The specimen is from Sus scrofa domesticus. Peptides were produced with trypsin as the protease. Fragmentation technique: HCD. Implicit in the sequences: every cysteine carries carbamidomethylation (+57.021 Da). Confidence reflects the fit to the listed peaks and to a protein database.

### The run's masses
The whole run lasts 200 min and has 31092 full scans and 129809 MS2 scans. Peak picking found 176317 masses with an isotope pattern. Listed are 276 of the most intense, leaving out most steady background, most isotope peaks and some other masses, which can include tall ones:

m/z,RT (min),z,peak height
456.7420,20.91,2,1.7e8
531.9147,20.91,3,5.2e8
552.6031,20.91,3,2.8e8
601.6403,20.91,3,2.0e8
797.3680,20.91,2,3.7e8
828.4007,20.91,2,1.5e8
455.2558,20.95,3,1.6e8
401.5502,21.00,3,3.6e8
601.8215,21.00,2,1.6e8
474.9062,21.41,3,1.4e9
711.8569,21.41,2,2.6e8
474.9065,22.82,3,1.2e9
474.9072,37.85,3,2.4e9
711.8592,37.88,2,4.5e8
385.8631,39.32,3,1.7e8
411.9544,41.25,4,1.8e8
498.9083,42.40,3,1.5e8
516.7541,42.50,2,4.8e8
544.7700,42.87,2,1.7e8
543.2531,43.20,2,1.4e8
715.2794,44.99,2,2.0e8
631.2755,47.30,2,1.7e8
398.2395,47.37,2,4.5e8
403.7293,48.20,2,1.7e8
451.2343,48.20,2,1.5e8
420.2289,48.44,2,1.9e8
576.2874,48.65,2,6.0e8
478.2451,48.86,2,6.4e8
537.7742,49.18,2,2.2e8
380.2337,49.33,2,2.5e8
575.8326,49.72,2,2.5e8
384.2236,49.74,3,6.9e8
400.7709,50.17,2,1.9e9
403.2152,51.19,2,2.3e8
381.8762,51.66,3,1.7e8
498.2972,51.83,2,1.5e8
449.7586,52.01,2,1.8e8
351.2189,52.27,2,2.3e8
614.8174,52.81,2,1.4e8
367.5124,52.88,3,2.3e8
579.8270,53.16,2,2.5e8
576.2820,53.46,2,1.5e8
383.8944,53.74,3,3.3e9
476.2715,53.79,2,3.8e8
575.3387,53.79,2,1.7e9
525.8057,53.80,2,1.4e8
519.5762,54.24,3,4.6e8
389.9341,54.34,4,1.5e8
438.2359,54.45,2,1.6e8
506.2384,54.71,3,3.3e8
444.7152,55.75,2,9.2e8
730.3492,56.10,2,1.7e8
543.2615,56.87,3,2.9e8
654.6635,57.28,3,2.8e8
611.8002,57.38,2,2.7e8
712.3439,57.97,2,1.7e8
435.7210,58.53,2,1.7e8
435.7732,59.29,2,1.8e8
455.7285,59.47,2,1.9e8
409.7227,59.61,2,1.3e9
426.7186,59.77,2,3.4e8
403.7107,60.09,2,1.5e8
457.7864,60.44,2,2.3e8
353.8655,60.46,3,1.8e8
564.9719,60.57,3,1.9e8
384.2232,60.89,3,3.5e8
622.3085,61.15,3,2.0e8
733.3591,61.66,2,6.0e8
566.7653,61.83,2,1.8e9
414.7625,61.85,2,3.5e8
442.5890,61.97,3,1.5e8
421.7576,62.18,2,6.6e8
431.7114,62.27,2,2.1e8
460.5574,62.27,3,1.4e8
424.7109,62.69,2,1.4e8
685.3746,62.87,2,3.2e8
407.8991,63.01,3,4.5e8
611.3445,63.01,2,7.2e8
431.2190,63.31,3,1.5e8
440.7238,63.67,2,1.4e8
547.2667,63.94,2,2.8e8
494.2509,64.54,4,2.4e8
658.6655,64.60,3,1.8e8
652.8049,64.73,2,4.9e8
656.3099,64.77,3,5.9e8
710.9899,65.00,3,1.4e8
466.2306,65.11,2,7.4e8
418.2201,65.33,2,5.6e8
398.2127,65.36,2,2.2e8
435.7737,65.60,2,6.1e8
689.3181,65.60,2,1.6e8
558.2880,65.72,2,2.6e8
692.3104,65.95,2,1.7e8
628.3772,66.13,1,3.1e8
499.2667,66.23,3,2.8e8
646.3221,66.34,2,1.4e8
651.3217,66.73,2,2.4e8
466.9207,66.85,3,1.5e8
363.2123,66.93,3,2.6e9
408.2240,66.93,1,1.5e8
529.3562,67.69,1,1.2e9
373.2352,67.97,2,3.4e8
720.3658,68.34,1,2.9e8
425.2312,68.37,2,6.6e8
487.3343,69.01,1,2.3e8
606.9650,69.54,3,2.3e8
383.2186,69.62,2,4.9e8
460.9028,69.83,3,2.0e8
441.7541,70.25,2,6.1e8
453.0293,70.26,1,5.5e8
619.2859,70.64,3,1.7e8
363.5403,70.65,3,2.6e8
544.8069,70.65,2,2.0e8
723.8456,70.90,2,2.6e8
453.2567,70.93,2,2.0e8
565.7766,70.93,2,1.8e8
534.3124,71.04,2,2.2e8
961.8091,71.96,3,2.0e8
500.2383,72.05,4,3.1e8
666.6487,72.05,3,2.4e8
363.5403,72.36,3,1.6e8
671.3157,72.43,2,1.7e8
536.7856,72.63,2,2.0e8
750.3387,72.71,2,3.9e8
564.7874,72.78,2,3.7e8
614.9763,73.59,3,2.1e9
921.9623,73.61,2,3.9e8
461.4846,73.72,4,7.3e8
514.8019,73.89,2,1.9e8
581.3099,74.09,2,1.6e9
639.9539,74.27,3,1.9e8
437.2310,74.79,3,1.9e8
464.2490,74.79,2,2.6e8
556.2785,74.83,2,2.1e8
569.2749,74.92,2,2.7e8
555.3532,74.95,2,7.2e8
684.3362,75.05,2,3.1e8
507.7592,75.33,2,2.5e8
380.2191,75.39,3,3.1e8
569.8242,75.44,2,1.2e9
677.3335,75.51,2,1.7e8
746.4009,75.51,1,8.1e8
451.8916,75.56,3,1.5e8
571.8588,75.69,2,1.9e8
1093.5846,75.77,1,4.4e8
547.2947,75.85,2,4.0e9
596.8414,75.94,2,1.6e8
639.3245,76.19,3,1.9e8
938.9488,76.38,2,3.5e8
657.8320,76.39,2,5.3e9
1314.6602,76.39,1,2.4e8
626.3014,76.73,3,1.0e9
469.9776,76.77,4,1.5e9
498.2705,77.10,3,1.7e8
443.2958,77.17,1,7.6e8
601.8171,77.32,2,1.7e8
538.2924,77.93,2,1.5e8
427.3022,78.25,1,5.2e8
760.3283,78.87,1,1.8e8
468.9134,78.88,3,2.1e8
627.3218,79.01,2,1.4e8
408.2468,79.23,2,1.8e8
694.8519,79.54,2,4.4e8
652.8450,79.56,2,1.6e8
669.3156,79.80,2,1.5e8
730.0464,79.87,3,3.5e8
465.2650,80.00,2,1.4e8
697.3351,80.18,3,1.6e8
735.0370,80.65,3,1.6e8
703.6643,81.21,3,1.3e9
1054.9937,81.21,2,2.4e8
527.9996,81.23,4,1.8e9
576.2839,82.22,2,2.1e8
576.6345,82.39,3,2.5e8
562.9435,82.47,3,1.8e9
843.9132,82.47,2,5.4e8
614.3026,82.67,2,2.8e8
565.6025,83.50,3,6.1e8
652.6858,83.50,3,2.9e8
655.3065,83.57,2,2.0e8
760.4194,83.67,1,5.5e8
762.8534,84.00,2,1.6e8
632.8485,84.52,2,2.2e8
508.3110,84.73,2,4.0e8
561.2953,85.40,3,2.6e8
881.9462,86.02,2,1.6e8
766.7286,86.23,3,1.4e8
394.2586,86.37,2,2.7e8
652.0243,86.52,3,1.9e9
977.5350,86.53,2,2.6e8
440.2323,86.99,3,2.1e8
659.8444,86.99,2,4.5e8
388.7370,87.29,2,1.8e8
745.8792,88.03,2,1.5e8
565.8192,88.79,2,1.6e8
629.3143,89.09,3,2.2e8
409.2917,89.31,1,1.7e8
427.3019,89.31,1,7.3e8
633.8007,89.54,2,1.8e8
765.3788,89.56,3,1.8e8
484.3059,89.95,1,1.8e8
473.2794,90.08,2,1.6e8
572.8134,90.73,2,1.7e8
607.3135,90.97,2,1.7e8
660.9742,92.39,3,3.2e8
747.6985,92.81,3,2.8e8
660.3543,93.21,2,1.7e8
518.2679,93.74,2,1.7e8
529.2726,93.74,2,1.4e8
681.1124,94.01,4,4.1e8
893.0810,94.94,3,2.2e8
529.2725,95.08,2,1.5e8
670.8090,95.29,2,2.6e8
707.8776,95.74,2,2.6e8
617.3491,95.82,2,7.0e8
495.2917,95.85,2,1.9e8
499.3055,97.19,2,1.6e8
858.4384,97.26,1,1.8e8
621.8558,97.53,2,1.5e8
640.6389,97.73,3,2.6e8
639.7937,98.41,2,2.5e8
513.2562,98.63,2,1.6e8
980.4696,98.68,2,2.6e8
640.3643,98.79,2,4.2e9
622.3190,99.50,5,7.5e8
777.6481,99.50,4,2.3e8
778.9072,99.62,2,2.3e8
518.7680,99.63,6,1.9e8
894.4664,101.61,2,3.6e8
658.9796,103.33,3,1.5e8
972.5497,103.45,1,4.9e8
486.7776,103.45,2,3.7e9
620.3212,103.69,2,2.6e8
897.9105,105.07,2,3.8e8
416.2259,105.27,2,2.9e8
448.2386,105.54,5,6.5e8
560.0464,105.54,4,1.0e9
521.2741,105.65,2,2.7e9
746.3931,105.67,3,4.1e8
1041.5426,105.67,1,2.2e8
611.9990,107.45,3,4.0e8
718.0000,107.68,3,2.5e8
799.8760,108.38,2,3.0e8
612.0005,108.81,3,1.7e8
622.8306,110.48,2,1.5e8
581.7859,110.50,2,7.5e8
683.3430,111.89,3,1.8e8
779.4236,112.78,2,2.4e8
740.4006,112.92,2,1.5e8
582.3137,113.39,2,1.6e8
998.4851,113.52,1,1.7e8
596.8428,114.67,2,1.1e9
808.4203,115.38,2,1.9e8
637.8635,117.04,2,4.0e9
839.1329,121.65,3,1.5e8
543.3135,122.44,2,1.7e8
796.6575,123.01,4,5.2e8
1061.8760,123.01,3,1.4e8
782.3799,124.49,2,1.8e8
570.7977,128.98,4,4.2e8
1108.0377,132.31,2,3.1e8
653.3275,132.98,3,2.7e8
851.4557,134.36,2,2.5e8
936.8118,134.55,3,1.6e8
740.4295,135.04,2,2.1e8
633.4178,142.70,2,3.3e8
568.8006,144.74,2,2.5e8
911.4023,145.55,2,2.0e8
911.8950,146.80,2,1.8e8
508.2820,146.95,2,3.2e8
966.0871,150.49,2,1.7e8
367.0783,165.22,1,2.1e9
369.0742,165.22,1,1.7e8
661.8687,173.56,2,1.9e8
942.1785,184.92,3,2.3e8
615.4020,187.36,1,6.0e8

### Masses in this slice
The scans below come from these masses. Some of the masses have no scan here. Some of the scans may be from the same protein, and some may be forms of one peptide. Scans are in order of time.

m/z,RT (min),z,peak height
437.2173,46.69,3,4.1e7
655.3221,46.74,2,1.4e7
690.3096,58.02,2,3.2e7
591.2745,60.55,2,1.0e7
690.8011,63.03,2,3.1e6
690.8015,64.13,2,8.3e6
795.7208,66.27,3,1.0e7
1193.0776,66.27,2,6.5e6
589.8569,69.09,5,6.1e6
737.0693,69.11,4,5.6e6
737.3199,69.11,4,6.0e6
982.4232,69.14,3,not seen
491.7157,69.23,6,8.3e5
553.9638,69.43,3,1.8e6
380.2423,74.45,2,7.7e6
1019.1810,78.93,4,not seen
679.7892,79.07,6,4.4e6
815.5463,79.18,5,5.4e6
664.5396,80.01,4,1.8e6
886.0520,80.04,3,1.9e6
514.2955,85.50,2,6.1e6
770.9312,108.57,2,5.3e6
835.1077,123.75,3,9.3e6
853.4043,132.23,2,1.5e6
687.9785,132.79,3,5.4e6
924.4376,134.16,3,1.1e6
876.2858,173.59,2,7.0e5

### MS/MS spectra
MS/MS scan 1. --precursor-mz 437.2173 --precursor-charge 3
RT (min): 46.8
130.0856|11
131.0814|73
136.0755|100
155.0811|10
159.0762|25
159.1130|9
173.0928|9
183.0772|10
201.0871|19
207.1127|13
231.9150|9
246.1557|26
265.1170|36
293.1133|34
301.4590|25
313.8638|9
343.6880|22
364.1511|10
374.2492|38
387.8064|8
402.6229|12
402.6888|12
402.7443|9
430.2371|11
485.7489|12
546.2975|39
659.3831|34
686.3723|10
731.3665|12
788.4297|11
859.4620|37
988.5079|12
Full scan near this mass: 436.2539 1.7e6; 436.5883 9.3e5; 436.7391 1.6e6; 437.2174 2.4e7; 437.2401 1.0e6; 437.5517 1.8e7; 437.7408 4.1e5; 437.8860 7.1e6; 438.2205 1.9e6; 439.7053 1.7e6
Annotated peaks:
imm Y 136.0755
a2 131.0814
y5 546.2975
y3 374.2492
y8 859.4620
YE-CO internal 265.1170
YE internal 293.1133
y6 659.3831
b2 159.0762
EA internal 201.0871
y9 988.5079
y9-H2O 2+ 485.7489
y7 788.4297
y8 2+ 430.2371
y1-NH3 130.0856
AYE internal 364.1511
EA-H2O internal 183.0772
EA-CO internal 173.0928
Proposed peptide: SAYEAELGDARK - 0.99

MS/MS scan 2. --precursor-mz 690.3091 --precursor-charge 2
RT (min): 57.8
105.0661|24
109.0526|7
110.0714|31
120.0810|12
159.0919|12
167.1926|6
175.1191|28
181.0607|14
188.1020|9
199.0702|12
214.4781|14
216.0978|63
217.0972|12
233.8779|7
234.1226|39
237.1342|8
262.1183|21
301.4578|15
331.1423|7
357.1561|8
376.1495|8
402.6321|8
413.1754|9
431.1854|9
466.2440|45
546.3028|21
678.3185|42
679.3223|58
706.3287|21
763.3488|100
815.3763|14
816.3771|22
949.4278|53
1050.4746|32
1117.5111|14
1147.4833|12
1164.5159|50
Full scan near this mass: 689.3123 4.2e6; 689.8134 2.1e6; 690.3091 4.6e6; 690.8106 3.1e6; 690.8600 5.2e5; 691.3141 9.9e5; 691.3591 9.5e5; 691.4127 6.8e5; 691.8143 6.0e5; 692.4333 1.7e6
Annotated peaks:
y7 763.3488
b2 216.0978
y8 949.4278
y10 1164.5159
y9 1050.4746
y1 175.1191
y5 546.3028
y6 706.3287
imm W 159.0919
b2-NH3 199.0702
y10-NH3 1147.4833
b4-H2O 413.1754
b4 431.1854
a2 188.1020
Proposed peptide: SQNTWGCGNSLR - 0.99

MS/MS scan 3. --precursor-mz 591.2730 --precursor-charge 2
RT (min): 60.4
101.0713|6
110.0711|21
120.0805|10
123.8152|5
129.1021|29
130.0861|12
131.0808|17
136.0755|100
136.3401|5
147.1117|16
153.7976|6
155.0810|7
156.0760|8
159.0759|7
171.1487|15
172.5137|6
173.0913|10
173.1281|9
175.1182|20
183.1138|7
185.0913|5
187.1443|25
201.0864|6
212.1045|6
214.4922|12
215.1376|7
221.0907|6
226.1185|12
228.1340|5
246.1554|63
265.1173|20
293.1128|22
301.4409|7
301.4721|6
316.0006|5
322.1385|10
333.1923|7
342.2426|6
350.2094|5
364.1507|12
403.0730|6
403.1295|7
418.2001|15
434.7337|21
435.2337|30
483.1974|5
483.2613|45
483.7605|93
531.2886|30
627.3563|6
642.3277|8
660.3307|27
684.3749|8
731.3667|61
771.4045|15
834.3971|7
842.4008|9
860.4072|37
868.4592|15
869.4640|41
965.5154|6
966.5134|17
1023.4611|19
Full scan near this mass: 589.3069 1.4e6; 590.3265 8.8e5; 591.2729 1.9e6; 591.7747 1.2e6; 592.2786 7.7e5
Against scan 1, this peptide measures about 128.10 Da lighter. The peaks in common include that scan's b2. Moved by the same mass: that scan's y3 to 246.1554 (y2 here), y5 to 418.2001 (y4 here), y6 to 531.2886 (y5 here), y7 to 660.3307 (y6 here), y8 to 731.3667 (y7 here).
Annotated peaks:
imm Y 136.0755
y2 246.1554
y7 731.3667
y8 860.4072
y5 531.2886
y6 660.3307
y1 175.1182
y9 1023.4611
a2 131.0808
y4 418.2001
AYE internal 364.1507
b3 322.1385
y8-H2O 842.4008
b2 159.0759
Proposed peptide: SAYEAELGDAR - 0.99

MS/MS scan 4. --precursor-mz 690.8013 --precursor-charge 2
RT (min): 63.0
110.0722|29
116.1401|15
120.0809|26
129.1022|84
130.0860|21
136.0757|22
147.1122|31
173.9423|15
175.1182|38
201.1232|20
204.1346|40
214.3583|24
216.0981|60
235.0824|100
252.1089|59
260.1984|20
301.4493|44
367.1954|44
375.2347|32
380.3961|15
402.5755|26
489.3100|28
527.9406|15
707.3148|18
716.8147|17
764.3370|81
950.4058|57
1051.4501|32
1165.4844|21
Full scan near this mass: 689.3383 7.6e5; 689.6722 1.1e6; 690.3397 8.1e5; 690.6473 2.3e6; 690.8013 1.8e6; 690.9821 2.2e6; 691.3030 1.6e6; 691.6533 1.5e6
Compared with scan 2, this peptide measures about 0.98 Da heavier. The peaks in common include that scan's b2 and y1. Shifted by that mass: scan 2's y6 to 707.3148, y7 to 764.3370, y8 to 950.4058, y9 to 1051.4501, y10 to 1165.4844.
Annotated peaks:
y7 764.3370
b2 216.0981
y8 950.4058
y1 175.1182
y9 1051.4501
y3 375.2347
y10 1165.4844
y6 707.3148
Proposed peptide: SQNTWGCGN(deam)SLR - 0.98

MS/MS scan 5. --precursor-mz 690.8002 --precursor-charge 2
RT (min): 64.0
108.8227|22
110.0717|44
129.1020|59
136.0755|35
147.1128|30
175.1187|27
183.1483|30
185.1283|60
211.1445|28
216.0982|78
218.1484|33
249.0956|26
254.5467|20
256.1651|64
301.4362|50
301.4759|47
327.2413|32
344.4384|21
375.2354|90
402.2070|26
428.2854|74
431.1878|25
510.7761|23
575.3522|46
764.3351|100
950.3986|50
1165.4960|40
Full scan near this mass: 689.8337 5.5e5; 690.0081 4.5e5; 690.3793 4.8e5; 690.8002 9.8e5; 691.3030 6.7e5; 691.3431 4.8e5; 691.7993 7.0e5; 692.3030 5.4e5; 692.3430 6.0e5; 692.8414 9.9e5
The same precursor as scan 4. The peaks in common include that scan's b2, y1, y3, y7, y8 and y10.
Annotated peaks:
y7 764.3351
y3 375.2354
b2 216.0982
y8 950.3986
y10 1165.4960
y1 175.1187
b4 431.1878
Proposed peptide: SQNTWGCGN(deam)SLR - 0.85

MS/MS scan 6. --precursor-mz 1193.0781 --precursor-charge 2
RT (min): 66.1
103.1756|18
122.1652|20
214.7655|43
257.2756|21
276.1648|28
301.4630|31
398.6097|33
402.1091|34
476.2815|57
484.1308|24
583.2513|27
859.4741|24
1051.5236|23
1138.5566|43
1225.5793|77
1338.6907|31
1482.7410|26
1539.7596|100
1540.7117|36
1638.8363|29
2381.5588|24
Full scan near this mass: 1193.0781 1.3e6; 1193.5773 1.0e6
Annotated peaks:
y17 1539.7596
y13 1225.5793
y4 476.2815
y12 1138.5566
y14 1338.6907
y18 1638.8363
y2 276.1648
y16 1482.7410
y11 1051.5236
Proposed peptide: ASASSSGAQVGGSISSGSSASSVTVTR - 0.90

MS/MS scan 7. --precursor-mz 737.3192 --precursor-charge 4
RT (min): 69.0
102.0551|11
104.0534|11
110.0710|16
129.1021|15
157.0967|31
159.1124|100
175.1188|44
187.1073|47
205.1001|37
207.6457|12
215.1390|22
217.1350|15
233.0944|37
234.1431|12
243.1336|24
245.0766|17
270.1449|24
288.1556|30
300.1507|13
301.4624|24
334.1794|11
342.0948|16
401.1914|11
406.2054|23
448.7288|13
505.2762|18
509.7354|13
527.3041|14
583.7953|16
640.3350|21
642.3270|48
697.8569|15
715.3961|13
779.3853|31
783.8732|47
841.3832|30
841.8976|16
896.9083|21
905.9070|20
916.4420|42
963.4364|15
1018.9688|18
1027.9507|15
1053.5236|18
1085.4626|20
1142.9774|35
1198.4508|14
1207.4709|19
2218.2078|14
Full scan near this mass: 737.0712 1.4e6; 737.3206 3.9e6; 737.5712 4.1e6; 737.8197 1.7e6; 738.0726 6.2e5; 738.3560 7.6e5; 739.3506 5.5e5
Annotated peaks:
a2 159.1124
y6 642.3270
b2 187.1073
y14 2+ 783.8732
y1 175.1188
y8 916.4420
TM internal 233.0944
TM-CO internal 205.1001
y20 2+ 1142.9774
y7 779.3853
b3 288.1556
y15 2+ 841.3832
IE internal 243.1336
b3-H2O 270.1449
y4 406.2054
IE-CO internal 215.1390
y11 2+ 640.3350
y16-H2O 2+ 896.9083
y16 2+ 905.9070
y19 2+ 1085.4626
y9 1053.5236
y5 505.2762
ED internal 245.0766
y10 2+ 583.7953
imm H 110.0710
y17 2+ 963.4364
y18 2+ 1027.9507
y12 2+ 697.8569
b4-H2O 401.1914
imm E 102.0551
imm M 104.0534
Proposed peptide: SVTMIEDDEDEDGDDLLHHHHVSGSR at M+1 - 0.99

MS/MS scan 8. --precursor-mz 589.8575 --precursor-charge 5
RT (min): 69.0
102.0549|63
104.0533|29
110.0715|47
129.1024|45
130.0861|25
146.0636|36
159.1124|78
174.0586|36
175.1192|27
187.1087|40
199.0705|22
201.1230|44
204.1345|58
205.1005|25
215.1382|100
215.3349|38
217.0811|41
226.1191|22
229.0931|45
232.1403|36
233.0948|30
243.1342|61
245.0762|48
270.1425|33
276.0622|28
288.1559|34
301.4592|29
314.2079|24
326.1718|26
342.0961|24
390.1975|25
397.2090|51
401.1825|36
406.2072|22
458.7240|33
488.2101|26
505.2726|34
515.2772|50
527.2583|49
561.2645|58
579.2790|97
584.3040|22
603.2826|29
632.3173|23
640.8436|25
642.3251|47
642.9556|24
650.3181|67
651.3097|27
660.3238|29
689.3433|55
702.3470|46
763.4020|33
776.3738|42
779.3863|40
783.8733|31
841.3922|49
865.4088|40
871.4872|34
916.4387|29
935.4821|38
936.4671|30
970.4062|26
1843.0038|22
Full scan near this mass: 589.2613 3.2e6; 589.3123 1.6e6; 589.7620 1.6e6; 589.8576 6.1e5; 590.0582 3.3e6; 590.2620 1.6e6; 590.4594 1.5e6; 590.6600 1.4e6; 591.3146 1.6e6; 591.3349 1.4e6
Annotated peaks:
a2 159.1124
imm E 102.0549
y15 3+ 561.2645
y12-NH3 2+ 689.3433
y15 2+ 841.3922
y9 2+ 527.2583
y6 642.3251
imm H 110.0715
y7 779.3863
b2 187.1087
b4-H2O 401.1825
y5 505.2726
b3 288.1559
y8 2+ 458.7240
b3-H2O 270.1425
y14 2+ 783.8733
imm M 104.0533
y8 916.4387
y1 175.1192
y7 2+ 390.1975
y4 406.2072
Proposed peptide: SVTMIEDDEDEDGDDLLHHHHVSGSR - 0.90

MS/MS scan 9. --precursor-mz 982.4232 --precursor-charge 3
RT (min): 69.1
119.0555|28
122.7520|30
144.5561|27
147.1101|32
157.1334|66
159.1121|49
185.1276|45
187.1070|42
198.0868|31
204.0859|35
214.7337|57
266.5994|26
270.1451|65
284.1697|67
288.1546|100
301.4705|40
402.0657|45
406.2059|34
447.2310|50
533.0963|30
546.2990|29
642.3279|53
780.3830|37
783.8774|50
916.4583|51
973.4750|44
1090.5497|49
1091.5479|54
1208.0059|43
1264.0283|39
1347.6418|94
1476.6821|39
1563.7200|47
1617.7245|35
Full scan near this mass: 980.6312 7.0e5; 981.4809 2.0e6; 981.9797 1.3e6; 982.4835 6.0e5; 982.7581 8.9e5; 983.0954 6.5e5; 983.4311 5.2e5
Same neutral mass as scan 8, in a different charge state and at about the same time. The peaks in common include that scan's b2, b3, y4, y6, y8 and y14 2+.
Annotated peaks:
b3 288.1546
b3-H2O 270.1451
y6 642.3279
y8 916.4583
y14 2+ 783.8774
a2 159.1121
b2 187.1070
y22 2+ 1264.0283
y4 406.2059
Proposed peptide: SVTMIEDDEDEDGDDLLHHHHVSGSR - 0.90

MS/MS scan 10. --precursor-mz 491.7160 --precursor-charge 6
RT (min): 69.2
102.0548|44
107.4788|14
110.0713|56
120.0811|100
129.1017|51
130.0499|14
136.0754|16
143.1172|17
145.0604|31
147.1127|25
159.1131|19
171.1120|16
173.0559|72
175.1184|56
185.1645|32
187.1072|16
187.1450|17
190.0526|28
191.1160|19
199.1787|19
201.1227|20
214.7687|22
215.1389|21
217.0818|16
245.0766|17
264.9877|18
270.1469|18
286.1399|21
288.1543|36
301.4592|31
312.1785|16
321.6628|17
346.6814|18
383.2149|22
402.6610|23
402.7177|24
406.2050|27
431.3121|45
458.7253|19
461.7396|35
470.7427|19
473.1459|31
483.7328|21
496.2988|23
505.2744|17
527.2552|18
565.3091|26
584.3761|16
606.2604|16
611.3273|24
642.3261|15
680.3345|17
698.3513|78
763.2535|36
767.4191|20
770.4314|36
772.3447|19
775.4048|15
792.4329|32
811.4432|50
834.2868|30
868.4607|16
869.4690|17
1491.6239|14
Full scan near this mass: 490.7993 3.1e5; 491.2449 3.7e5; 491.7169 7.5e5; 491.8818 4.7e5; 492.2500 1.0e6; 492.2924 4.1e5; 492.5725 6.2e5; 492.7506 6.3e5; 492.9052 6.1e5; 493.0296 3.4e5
The same neutral mass as scan 8, in a different charge state and at about the same time. The peaks in common include that scan's b2, b3, y1, y4, y5, y6, y8 2+ and y9 2+.
Annotated peaks:
imm H 110.0713
y1 175.1184
imm E 102.0548
b3 288.1543
y4 406.2050
a2 159.1131
y8 2+ 458.7253
b3-H2O 270.1469
y9 2+ 527.2552
y5 505.2744
b2 187.1072
y6 642.3261
Proposed peptide: SVTMIEDDEDEDGDDLLHHHHVSGSR - 0.90

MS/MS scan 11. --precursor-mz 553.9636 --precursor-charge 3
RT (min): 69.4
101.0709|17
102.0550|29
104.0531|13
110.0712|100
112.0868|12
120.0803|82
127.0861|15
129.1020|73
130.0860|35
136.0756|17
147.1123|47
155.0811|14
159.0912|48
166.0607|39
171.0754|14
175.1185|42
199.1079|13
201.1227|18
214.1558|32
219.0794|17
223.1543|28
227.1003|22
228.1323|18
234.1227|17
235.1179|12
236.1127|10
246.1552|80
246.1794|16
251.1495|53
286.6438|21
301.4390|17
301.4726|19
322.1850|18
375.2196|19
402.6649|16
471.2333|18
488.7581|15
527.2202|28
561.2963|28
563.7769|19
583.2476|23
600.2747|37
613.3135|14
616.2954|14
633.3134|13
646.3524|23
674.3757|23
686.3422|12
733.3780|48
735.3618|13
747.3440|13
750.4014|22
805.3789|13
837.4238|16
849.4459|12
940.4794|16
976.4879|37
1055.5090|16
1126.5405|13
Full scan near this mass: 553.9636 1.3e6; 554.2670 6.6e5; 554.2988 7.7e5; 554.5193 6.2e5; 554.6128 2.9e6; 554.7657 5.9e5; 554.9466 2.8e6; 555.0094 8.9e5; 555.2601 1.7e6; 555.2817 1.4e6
Annotated peaks:
imm H 110.0712
y2 246.1552
b2 251.1495
y1 175.1185
imm E 102.0550
y5 561.2963
a2 223.1543
y6 674.3757
y10 2+ 563.7769
b3 322.1850
y9 1055.5090
y8 940.4794
y11 2+ 613.3135
y10 1126.5405
b8 849.4459
imm R-NH3 112.0868
Proposed peptide: LHALVADEHLTVDAR - 0.99

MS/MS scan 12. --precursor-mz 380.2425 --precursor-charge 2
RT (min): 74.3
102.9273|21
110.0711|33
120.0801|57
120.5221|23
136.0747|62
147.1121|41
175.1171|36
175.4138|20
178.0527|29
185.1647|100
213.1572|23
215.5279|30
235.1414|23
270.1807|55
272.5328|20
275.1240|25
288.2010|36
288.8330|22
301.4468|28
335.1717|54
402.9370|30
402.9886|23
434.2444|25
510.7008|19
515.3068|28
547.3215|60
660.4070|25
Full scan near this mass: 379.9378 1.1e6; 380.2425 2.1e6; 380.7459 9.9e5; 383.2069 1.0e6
Annotated peaks:
a2 185.1647
y5 547.3215
LVG internal 270.1807
y3 335.1717
y1 147.1121
y6 660.4070
y4 434.2444
b2 213.1572
Proposed peptide: VLLVGMK - 0.99

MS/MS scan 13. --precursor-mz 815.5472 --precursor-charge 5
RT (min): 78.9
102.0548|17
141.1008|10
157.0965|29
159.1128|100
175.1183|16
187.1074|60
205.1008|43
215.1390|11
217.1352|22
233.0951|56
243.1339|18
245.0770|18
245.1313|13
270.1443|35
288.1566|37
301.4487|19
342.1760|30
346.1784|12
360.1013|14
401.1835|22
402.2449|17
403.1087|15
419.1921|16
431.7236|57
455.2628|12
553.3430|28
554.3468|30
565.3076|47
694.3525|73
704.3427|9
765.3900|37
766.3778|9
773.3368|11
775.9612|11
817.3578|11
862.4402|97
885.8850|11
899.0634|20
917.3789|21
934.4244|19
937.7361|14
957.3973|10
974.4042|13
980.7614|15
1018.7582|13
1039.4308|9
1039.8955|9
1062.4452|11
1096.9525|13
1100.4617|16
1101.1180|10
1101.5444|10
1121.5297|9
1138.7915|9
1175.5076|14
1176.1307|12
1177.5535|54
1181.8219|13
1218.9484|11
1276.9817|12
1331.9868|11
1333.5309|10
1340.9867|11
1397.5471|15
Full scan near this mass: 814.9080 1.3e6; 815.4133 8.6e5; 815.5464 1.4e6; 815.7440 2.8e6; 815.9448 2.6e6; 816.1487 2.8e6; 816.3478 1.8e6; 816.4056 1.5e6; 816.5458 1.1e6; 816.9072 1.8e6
Annotated peaks:
a2 159.1128
y7 862.4402
y5 694.3525
b2 187.1074
y7 2+ 431.7236
TM internal 233.0951
y4 565.3076
TM-CO internal 205.1008
b3 288.1566
y6 765.3900
b3-H2O 270.1443
MI-CO internal 217.1352
b4-H2O 401.1835
y25 3+ 899.0634
IE internal 243.1339
ED internal 245.0770
y3 402.2449
imm E 102.0548
y1 175.1183
b4 419.1921
DGDD internal 403.1087
EDD internal 360.1013
MI internal 245.1313
y28 3+ 1018.7582
TMI internal 346.1784
y17 2+ 885.8850
y16 2+ 817.3578
IE-CO internal 215.1390
y10 1121.5297
Proposed peptide: SVTMIEDDEDEDGDDLLHHHHGSHGSSSGDPAEYNLR - 0.90

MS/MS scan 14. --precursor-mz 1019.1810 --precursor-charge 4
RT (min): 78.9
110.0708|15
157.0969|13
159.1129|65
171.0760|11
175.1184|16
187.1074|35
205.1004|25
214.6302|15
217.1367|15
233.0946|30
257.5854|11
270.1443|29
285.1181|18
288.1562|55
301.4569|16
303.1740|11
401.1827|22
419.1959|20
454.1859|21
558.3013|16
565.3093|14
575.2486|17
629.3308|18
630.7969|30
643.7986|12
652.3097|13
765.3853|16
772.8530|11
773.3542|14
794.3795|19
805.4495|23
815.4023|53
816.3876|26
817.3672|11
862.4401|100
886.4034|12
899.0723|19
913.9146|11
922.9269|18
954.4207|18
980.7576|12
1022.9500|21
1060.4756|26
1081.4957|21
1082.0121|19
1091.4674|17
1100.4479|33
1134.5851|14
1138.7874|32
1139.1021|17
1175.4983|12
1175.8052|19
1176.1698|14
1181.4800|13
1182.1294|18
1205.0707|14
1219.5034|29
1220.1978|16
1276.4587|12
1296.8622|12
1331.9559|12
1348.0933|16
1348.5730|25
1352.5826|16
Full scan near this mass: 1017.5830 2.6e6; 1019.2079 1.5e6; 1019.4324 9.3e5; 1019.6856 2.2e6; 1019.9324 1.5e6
The same neutral mass as scan 13, in a different charge state and at about the same time. Recurring here: that scan's b3, b4, y1, y4, y6, y7, y16 2+ and y25 3+.
Annotated peaks:
y7 862.4401
a2 159.1129
b3 288.1562
b2 187.1074
b3-H2O 270.1443
b4-H2O 401.1827
y19 2+ 1022.9500
b4 419.1959
y25 3+ 899.0723
y18 2+ 954.4207
y20 2+ 1091.4674
PAEYN internal 575.2486
y1 175.1184
y25 2+ 1348.0933
y6 765.3853
imm H 110.0708
y4 565.3093
y32 3+ 1181.4800
y16 2+ 817.3672
Proposed peptide: SVTMIEDDEDEDGDDLLHHHHGSHGSSSGDPAEYNLR - 0.90

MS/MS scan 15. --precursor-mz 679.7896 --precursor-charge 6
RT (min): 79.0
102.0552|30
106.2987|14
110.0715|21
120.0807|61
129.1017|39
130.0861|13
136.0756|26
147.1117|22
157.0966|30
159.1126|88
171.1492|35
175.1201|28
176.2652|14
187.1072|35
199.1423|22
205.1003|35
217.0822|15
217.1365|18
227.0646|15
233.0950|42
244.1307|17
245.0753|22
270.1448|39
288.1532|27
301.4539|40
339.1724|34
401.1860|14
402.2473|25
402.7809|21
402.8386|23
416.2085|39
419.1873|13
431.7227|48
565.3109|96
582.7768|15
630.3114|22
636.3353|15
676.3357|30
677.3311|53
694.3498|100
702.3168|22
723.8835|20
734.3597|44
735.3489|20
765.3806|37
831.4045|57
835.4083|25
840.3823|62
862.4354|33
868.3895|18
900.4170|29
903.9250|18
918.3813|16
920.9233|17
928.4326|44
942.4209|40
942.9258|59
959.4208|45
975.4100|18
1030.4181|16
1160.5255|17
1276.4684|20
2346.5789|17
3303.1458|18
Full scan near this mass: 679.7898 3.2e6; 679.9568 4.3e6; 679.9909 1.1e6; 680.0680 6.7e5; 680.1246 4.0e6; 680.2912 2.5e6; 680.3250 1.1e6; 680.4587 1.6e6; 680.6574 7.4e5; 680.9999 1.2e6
The same neutral mass as scan 14, at another charge and at about the same time. Shared peaks include that scan's b2, b3, y1, y4, y6 and y7.
Annotated peaks:
y5 694.3498
y4 565.3109
a2 159.1126
y5-NH3 677.3311
y7 2+ 431.7227
b3-H2O 270.1448
y6 765.3806
b2 187.1072
y5-NH3 2+ 339.1724
y7 862.4354
imm E 102.0552
y5-H2O 676.3357
y1 175.1201
b3 288.1532
imm Y 136.0756
y3 402.2473
imm H 110.0715
b4-H2O 401.1860
Proposed peptide: SVTMIEDDEDEDGDDLLHHHHGSHGSSSGDPAEYNLR - 0.60

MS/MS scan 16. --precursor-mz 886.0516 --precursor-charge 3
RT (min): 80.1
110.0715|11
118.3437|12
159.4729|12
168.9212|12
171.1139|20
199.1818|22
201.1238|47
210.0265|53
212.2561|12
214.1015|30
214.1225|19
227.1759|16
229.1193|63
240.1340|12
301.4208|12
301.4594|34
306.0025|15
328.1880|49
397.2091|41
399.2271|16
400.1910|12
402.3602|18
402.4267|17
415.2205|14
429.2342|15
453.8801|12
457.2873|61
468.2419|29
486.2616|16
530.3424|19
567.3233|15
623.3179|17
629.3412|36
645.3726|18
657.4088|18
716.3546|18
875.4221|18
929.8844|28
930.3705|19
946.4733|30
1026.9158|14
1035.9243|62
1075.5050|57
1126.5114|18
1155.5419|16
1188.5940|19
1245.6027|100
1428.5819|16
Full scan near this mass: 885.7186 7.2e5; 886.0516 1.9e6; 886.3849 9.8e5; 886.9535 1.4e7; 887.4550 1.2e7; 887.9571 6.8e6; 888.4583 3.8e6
Annotated peaks:
b2 229.1193
y19 2+ 1035.9243
y4 457.2873
b3 328.1880
a2 201.1238
y6 629.3412
b5-H2O 468.2419
y17 2+ 929.8844
y10 1126.5114
y8 875.4221
b5 486.2616
b4 399.2271
b6-H2O 567.3233
y19-H2O 2+ 1026.9158
imm H 110.0715
Proposed peptide: DLVASVPDMQGDGEDNHMDGDKGPR at M+1 - 0.90

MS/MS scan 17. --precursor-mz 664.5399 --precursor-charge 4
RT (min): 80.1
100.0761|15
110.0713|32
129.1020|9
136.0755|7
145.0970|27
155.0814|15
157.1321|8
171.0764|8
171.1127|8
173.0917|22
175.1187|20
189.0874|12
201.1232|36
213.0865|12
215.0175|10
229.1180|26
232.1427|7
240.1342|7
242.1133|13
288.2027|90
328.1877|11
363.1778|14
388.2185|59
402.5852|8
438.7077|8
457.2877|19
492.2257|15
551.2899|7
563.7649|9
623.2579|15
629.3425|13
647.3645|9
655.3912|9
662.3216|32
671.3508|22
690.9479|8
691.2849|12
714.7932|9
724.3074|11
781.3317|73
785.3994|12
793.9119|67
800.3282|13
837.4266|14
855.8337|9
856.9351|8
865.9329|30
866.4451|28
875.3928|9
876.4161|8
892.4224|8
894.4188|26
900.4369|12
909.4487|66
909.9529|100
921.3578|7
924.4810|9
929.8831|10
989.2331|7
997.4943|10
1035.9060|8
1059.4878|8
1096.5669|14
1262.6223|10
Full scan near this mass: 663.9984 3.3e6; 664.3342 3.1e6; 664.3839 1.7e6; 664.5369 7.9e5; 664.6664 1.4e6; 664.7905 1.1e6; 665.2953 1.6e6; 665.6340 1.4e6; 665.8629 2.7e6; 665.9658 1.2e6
Annotated peaks:
a2 201.1232
imm H 110.0713
b2 229.1180
y1 175.1187
y4 457.2877
y6 629.3425
y15 2+ 800.3282
y19 3+ isotope 691.2849
b3 328.1877
y17 2+ 929.8831
y8 875.3928
y16-NH3 2+ 855.8337
y10 2+ 563.7649
y19 2+ 1035.9060
y19 3+ 690.9479
y17-NH3 2+ 921.3578
Proposed peptide: DLVASVPDMQGDGEDNHMDGDKGPR - 0.90
Likely interfering peptide: ATSGSPARPATVLGTMEMGR, 3+, precursor 664.00. Ions: b2 173.0917, y2 232.1427, y4 492.2257, y7 781.3317, y8 894.4188, y12 1262.6223

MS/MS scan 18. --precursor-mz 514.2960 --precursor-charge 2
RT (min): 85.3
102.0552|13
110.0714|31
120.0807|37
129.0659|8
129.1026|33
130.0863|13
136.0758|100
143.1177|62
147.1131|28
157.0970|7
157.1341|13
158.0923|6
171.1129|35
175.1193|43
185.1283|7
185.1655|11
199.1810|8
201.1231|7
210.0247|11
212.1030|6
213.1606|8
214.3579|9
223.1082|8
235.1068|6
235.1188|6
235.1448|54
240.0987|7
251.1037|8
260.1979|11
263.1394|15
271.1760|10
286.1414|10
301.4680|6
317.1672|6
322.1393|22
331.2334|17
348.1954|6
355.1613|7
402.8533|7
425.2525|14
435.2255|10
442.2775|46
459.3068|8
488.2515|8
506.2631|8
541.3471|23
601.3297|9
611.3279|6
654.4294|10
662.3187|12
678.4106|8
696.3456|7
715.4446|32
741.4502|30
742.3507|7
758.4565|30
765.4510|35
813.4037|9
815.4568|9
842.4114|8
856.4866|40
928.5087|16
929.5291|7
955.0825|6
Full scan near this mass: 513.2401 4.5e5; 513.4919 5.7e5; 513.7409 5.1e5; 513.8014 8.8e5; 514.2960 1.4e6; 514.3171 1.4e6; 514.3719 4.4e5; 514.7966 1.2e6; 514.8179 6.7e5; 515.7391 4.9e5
Annotated peaks:
imm Y 136.0758
a2 235.1448
y7 765.4510
y1-H2O 129.1026
y1 147.1131
SYA internal 322.1393
y3 331.2334
y8 928.5087
b2 263.1394
y1-NH3 130.0863
y2 260.1979
SYAL internal 435.2255
y6 678.4106
Proposed peptide: VYSYALALK - 0.99
Likely interfering peptide: AVDSLVPIGR, 2+, precursor 513.80. Ions: b2 171.1129, y1 175.1193, b3 286.1414, y4 442.2775, y5 541.3471, y6 654.4294, y8 856.4866

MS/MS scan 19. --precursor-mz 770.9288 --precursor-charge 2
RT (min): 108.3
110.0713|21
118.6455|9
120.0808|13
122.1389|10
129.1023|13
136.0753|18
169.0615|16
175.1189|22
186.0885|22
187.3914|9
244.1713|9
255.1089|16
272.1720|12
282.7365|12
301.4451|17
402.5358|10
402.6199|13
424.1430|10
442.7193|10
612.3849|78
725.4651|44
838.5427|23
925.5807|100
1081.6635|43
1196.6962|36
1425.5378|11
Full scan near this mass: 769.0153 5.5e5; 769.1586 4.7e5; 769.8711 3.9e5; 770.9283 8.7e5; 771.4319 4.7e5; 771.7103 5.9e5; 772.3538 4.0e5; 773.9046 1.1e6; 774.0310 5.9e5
Annotated peaks:
y8 925.5807
y5 612.3849
y6 725.4651
y10 1081.6635
y11 1196.6962
y7 838.5427
b2 186.0885
y1 175.1189
b3-H2O 255.1089
b2-NH3 169.0615
Proposed peptide: GQSADGVSIIPVLQR at M+1 - 0.99

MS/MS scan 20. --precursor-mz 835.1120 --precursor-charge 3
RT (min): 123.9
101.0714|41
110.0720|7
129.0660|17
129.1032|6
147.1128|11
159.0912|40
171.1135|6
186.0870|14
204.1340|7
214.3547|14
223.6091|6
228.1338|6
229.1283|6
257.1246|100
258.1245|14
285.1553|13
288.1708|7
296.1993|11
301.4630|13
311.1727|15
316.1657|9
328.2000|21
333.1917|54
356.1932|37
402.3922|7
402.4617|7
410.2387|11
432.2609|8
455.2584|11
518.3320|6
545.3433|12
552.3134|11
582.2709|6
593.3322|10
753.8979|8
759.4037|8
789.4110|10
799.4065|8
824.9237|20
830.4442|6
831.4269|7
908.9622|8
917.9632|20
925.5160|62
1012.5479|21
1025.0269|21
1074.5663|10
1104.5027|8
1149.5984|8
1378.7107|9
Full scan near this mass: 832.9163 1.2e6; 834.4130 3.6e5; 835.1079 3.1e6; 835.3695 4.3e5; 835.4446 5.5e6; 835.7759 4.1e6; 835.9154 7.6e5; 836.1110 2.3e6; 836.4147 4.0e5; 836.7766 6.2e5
Annotated peaks:
b3 257.1246
y8 925.5160
y2 333.1917
a2 101.0714
imm W 159.0912
b4 356.1932
y9 1012.5479
a4 328.2000
y20 2+ 1025.0269
y18 2+ 917.9632
y17 2+ 824.9237
b2 129.0660
GQ internal 186.0870
WA internal 258.1245
GQV internal 285.1553
y4 545.3433
y1 147.1128
b5 455.2584
y21 2+ 1074.5663
y16 2+ 789.4110
PPADLV internal 593.3322
y13 1378.7107
y2-NH3 316.1657
y3 432.2609
y15 2+ 753.8979
y10 1149.5984
y18-H2O 2+ 908.9622
imm H 110.0720
y1-H2O 129.1032
QV internal 228.1338
a3 229.1283
Proposed peptide: AGQVVTIWAAGAGATHSPPADLVWK - 0.90

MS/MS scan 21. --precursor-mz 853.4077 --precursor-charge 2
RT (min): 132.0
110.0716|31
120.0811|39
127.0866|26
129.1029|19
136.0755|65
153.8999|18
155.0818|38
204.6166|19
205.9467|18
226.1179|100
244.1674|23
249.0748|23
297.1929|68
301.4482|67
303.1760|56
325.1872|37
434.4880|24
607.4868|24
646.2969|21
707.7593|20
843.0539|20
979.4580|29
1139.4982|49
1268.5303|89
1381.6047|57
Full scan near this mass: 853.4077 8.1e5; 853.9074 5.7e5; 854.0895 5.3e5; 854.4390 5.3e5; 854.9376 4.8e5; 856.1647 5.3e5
Annotated peaks:
b3 226.1179
y10 1268.5303
a4 297.1929
y11 1381.6047
y3 303.1760
y9 1139.4982
imm F 120.0811
b2 155.0818
b4 325.1872
y8 979.4580
a2 127.0866
Proposed peptide: GPAVIECWFVEDAGR - 0.99

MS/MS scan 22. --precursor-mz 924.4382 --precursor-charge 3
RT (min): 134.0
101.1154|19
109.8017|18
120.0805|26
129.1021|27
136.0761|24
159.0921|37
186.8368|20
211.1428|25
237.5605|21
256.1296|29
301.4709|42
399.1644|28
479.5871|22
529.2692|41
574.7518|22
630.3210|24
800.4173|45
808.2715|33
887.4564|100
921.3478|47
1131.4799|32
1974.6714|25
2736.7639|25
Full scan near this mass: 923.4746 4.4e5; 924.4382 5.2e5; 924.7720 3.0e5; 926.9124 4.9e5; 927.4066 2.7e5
Annotated peaks:
y8 887.4564
b7 921.3478
y7 800.4173
y4 529.2692
imm W 159.0921
b6 808.2715
b9 1131.4799
y4-H2O 2+ 256.1296
PDW internal 399.1644
IP internal 211.1428
y5 630.3210
imm Y 136.0761
Proposed peptide: CEMSHYIPLPASPDWVSGLTPEQR at M+1 - 0.90

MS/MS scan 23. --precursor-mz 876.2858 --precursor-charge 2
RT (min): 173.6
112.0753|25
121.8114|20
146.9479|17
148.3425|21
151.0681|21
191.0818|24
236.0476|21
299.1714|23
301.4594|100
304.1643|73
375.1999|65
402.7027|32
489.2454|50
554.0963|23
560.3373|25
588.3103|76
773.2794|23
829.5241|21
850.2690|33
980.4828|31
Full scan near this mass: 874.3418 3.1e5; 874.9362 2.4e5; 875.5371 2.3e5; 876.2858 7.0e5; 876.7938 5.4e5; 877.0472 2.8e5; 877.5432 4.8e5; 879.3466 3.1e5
Annotated peaks: none made
Proposed peptide: none found

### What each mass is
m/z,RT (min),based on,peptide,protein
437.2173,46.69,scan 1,SAYEAELGDARK,LMNA
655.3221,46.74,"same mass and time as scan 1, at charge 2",SAYEAELGDARK,LMNA
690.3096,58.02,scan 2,SQNTWGCGNSLR,LMNA
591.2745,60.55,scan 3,SAYEAELGDAR,LMNA
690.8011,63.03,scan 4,SQNTWGCGN(deam)SLR,LMNA
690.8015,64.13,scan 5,SQNTWGCGN(deam)SLR,LMNA
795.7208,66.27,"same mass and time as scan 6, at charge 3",ASASSSGAQVGGSISSGSSASSVTVTR,LMNA
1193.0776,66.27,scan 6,ASASSSGAQVGGSISSGSSASSVTVTR,LMNA
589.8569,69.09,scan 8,SVTMIEDDEDEDGDDLLHHHHVSGSR,a variant or close relative of LMNA
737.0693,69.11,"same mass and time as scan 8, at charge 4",SVTMIEDDEDEDGDDLLHHHHVSGSR,a variant or close relative of LMNA
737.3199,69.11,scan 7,SVTMIEDDEDEDGDDLLHHHHVSGSR at M+1,a variant or close relative of LMNA
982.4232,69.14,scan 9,SVTMIEDDEDEDGDDLLHHHHVSGSR,a variant or close relative of LMNA
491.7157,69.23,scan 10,SVTMIEDDEDEDGDDLLHHHHVSGSR,a variant or close relative of LMNA
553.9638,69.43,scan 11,LHALVADEHLTVDAR,NUDT5
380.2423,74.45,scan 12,VLLVGMK,SAE1
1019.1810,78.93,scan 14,SVTMIEDDEDEDGDDLLHHHHGSHGSSSGDPAEYNLR,LMNA
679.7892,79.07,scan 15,SVTMIEDDEDEDGDDLLHHHHGSHGSSSGDPAEYNLR (uncertain),"LMNA, if the peptide is right"
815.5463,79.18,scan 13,SVTMIEDDEDEDGDDLLHHHHGSHGSSSGDPAEYNLR,LMNA
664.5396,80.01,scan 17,DLVASVPDMQGDGEDNHMDGDKGPR,DRAP1
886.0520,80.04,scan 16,DLVASVPDMQGDGEDNHMDGDKGPR at M+1,DRAP1
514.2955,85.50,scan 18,VYSYALALK,NUDT5
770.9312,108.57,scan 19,GQSADGVSIIPVLQR at M+1,NUDT5
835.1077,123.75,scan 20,AGQVVTIWAAGAGATHSPPADLVWK,LMNA
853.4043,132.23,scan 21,GPAVIECWFVEDAGR,Tapasin (A0A8D0SI13)
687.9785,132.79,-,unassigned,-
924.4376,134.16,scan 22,CEMSHYIPLPASPDWVSGLTPEQR at M+1,Tapasin (A0A8D0SI13)
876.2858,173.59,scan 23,unassigned,-

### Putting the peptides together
- Scans 1, 2, 3, 4, 5, 6, 7, 8, 9, 10, 13, 14 and 20: 7 peptides of Prelamin-A/C (LMNA, Q3ZD69) or of its close relatives. Scan 15 may belong here too.
- Scans 11, 18 and 19: 3 peptides of ADP-sugar pyrophosphatase (NUDT5, A0A8D1MEB8). These scans cover residues 168-182 and 291-314 of its 328 residues.
- Scans 21 and 22: 2 peptides of Tapasin (A0A8D0SI13). These scans cover residues 22-36 and 92-115 of its 506 residues.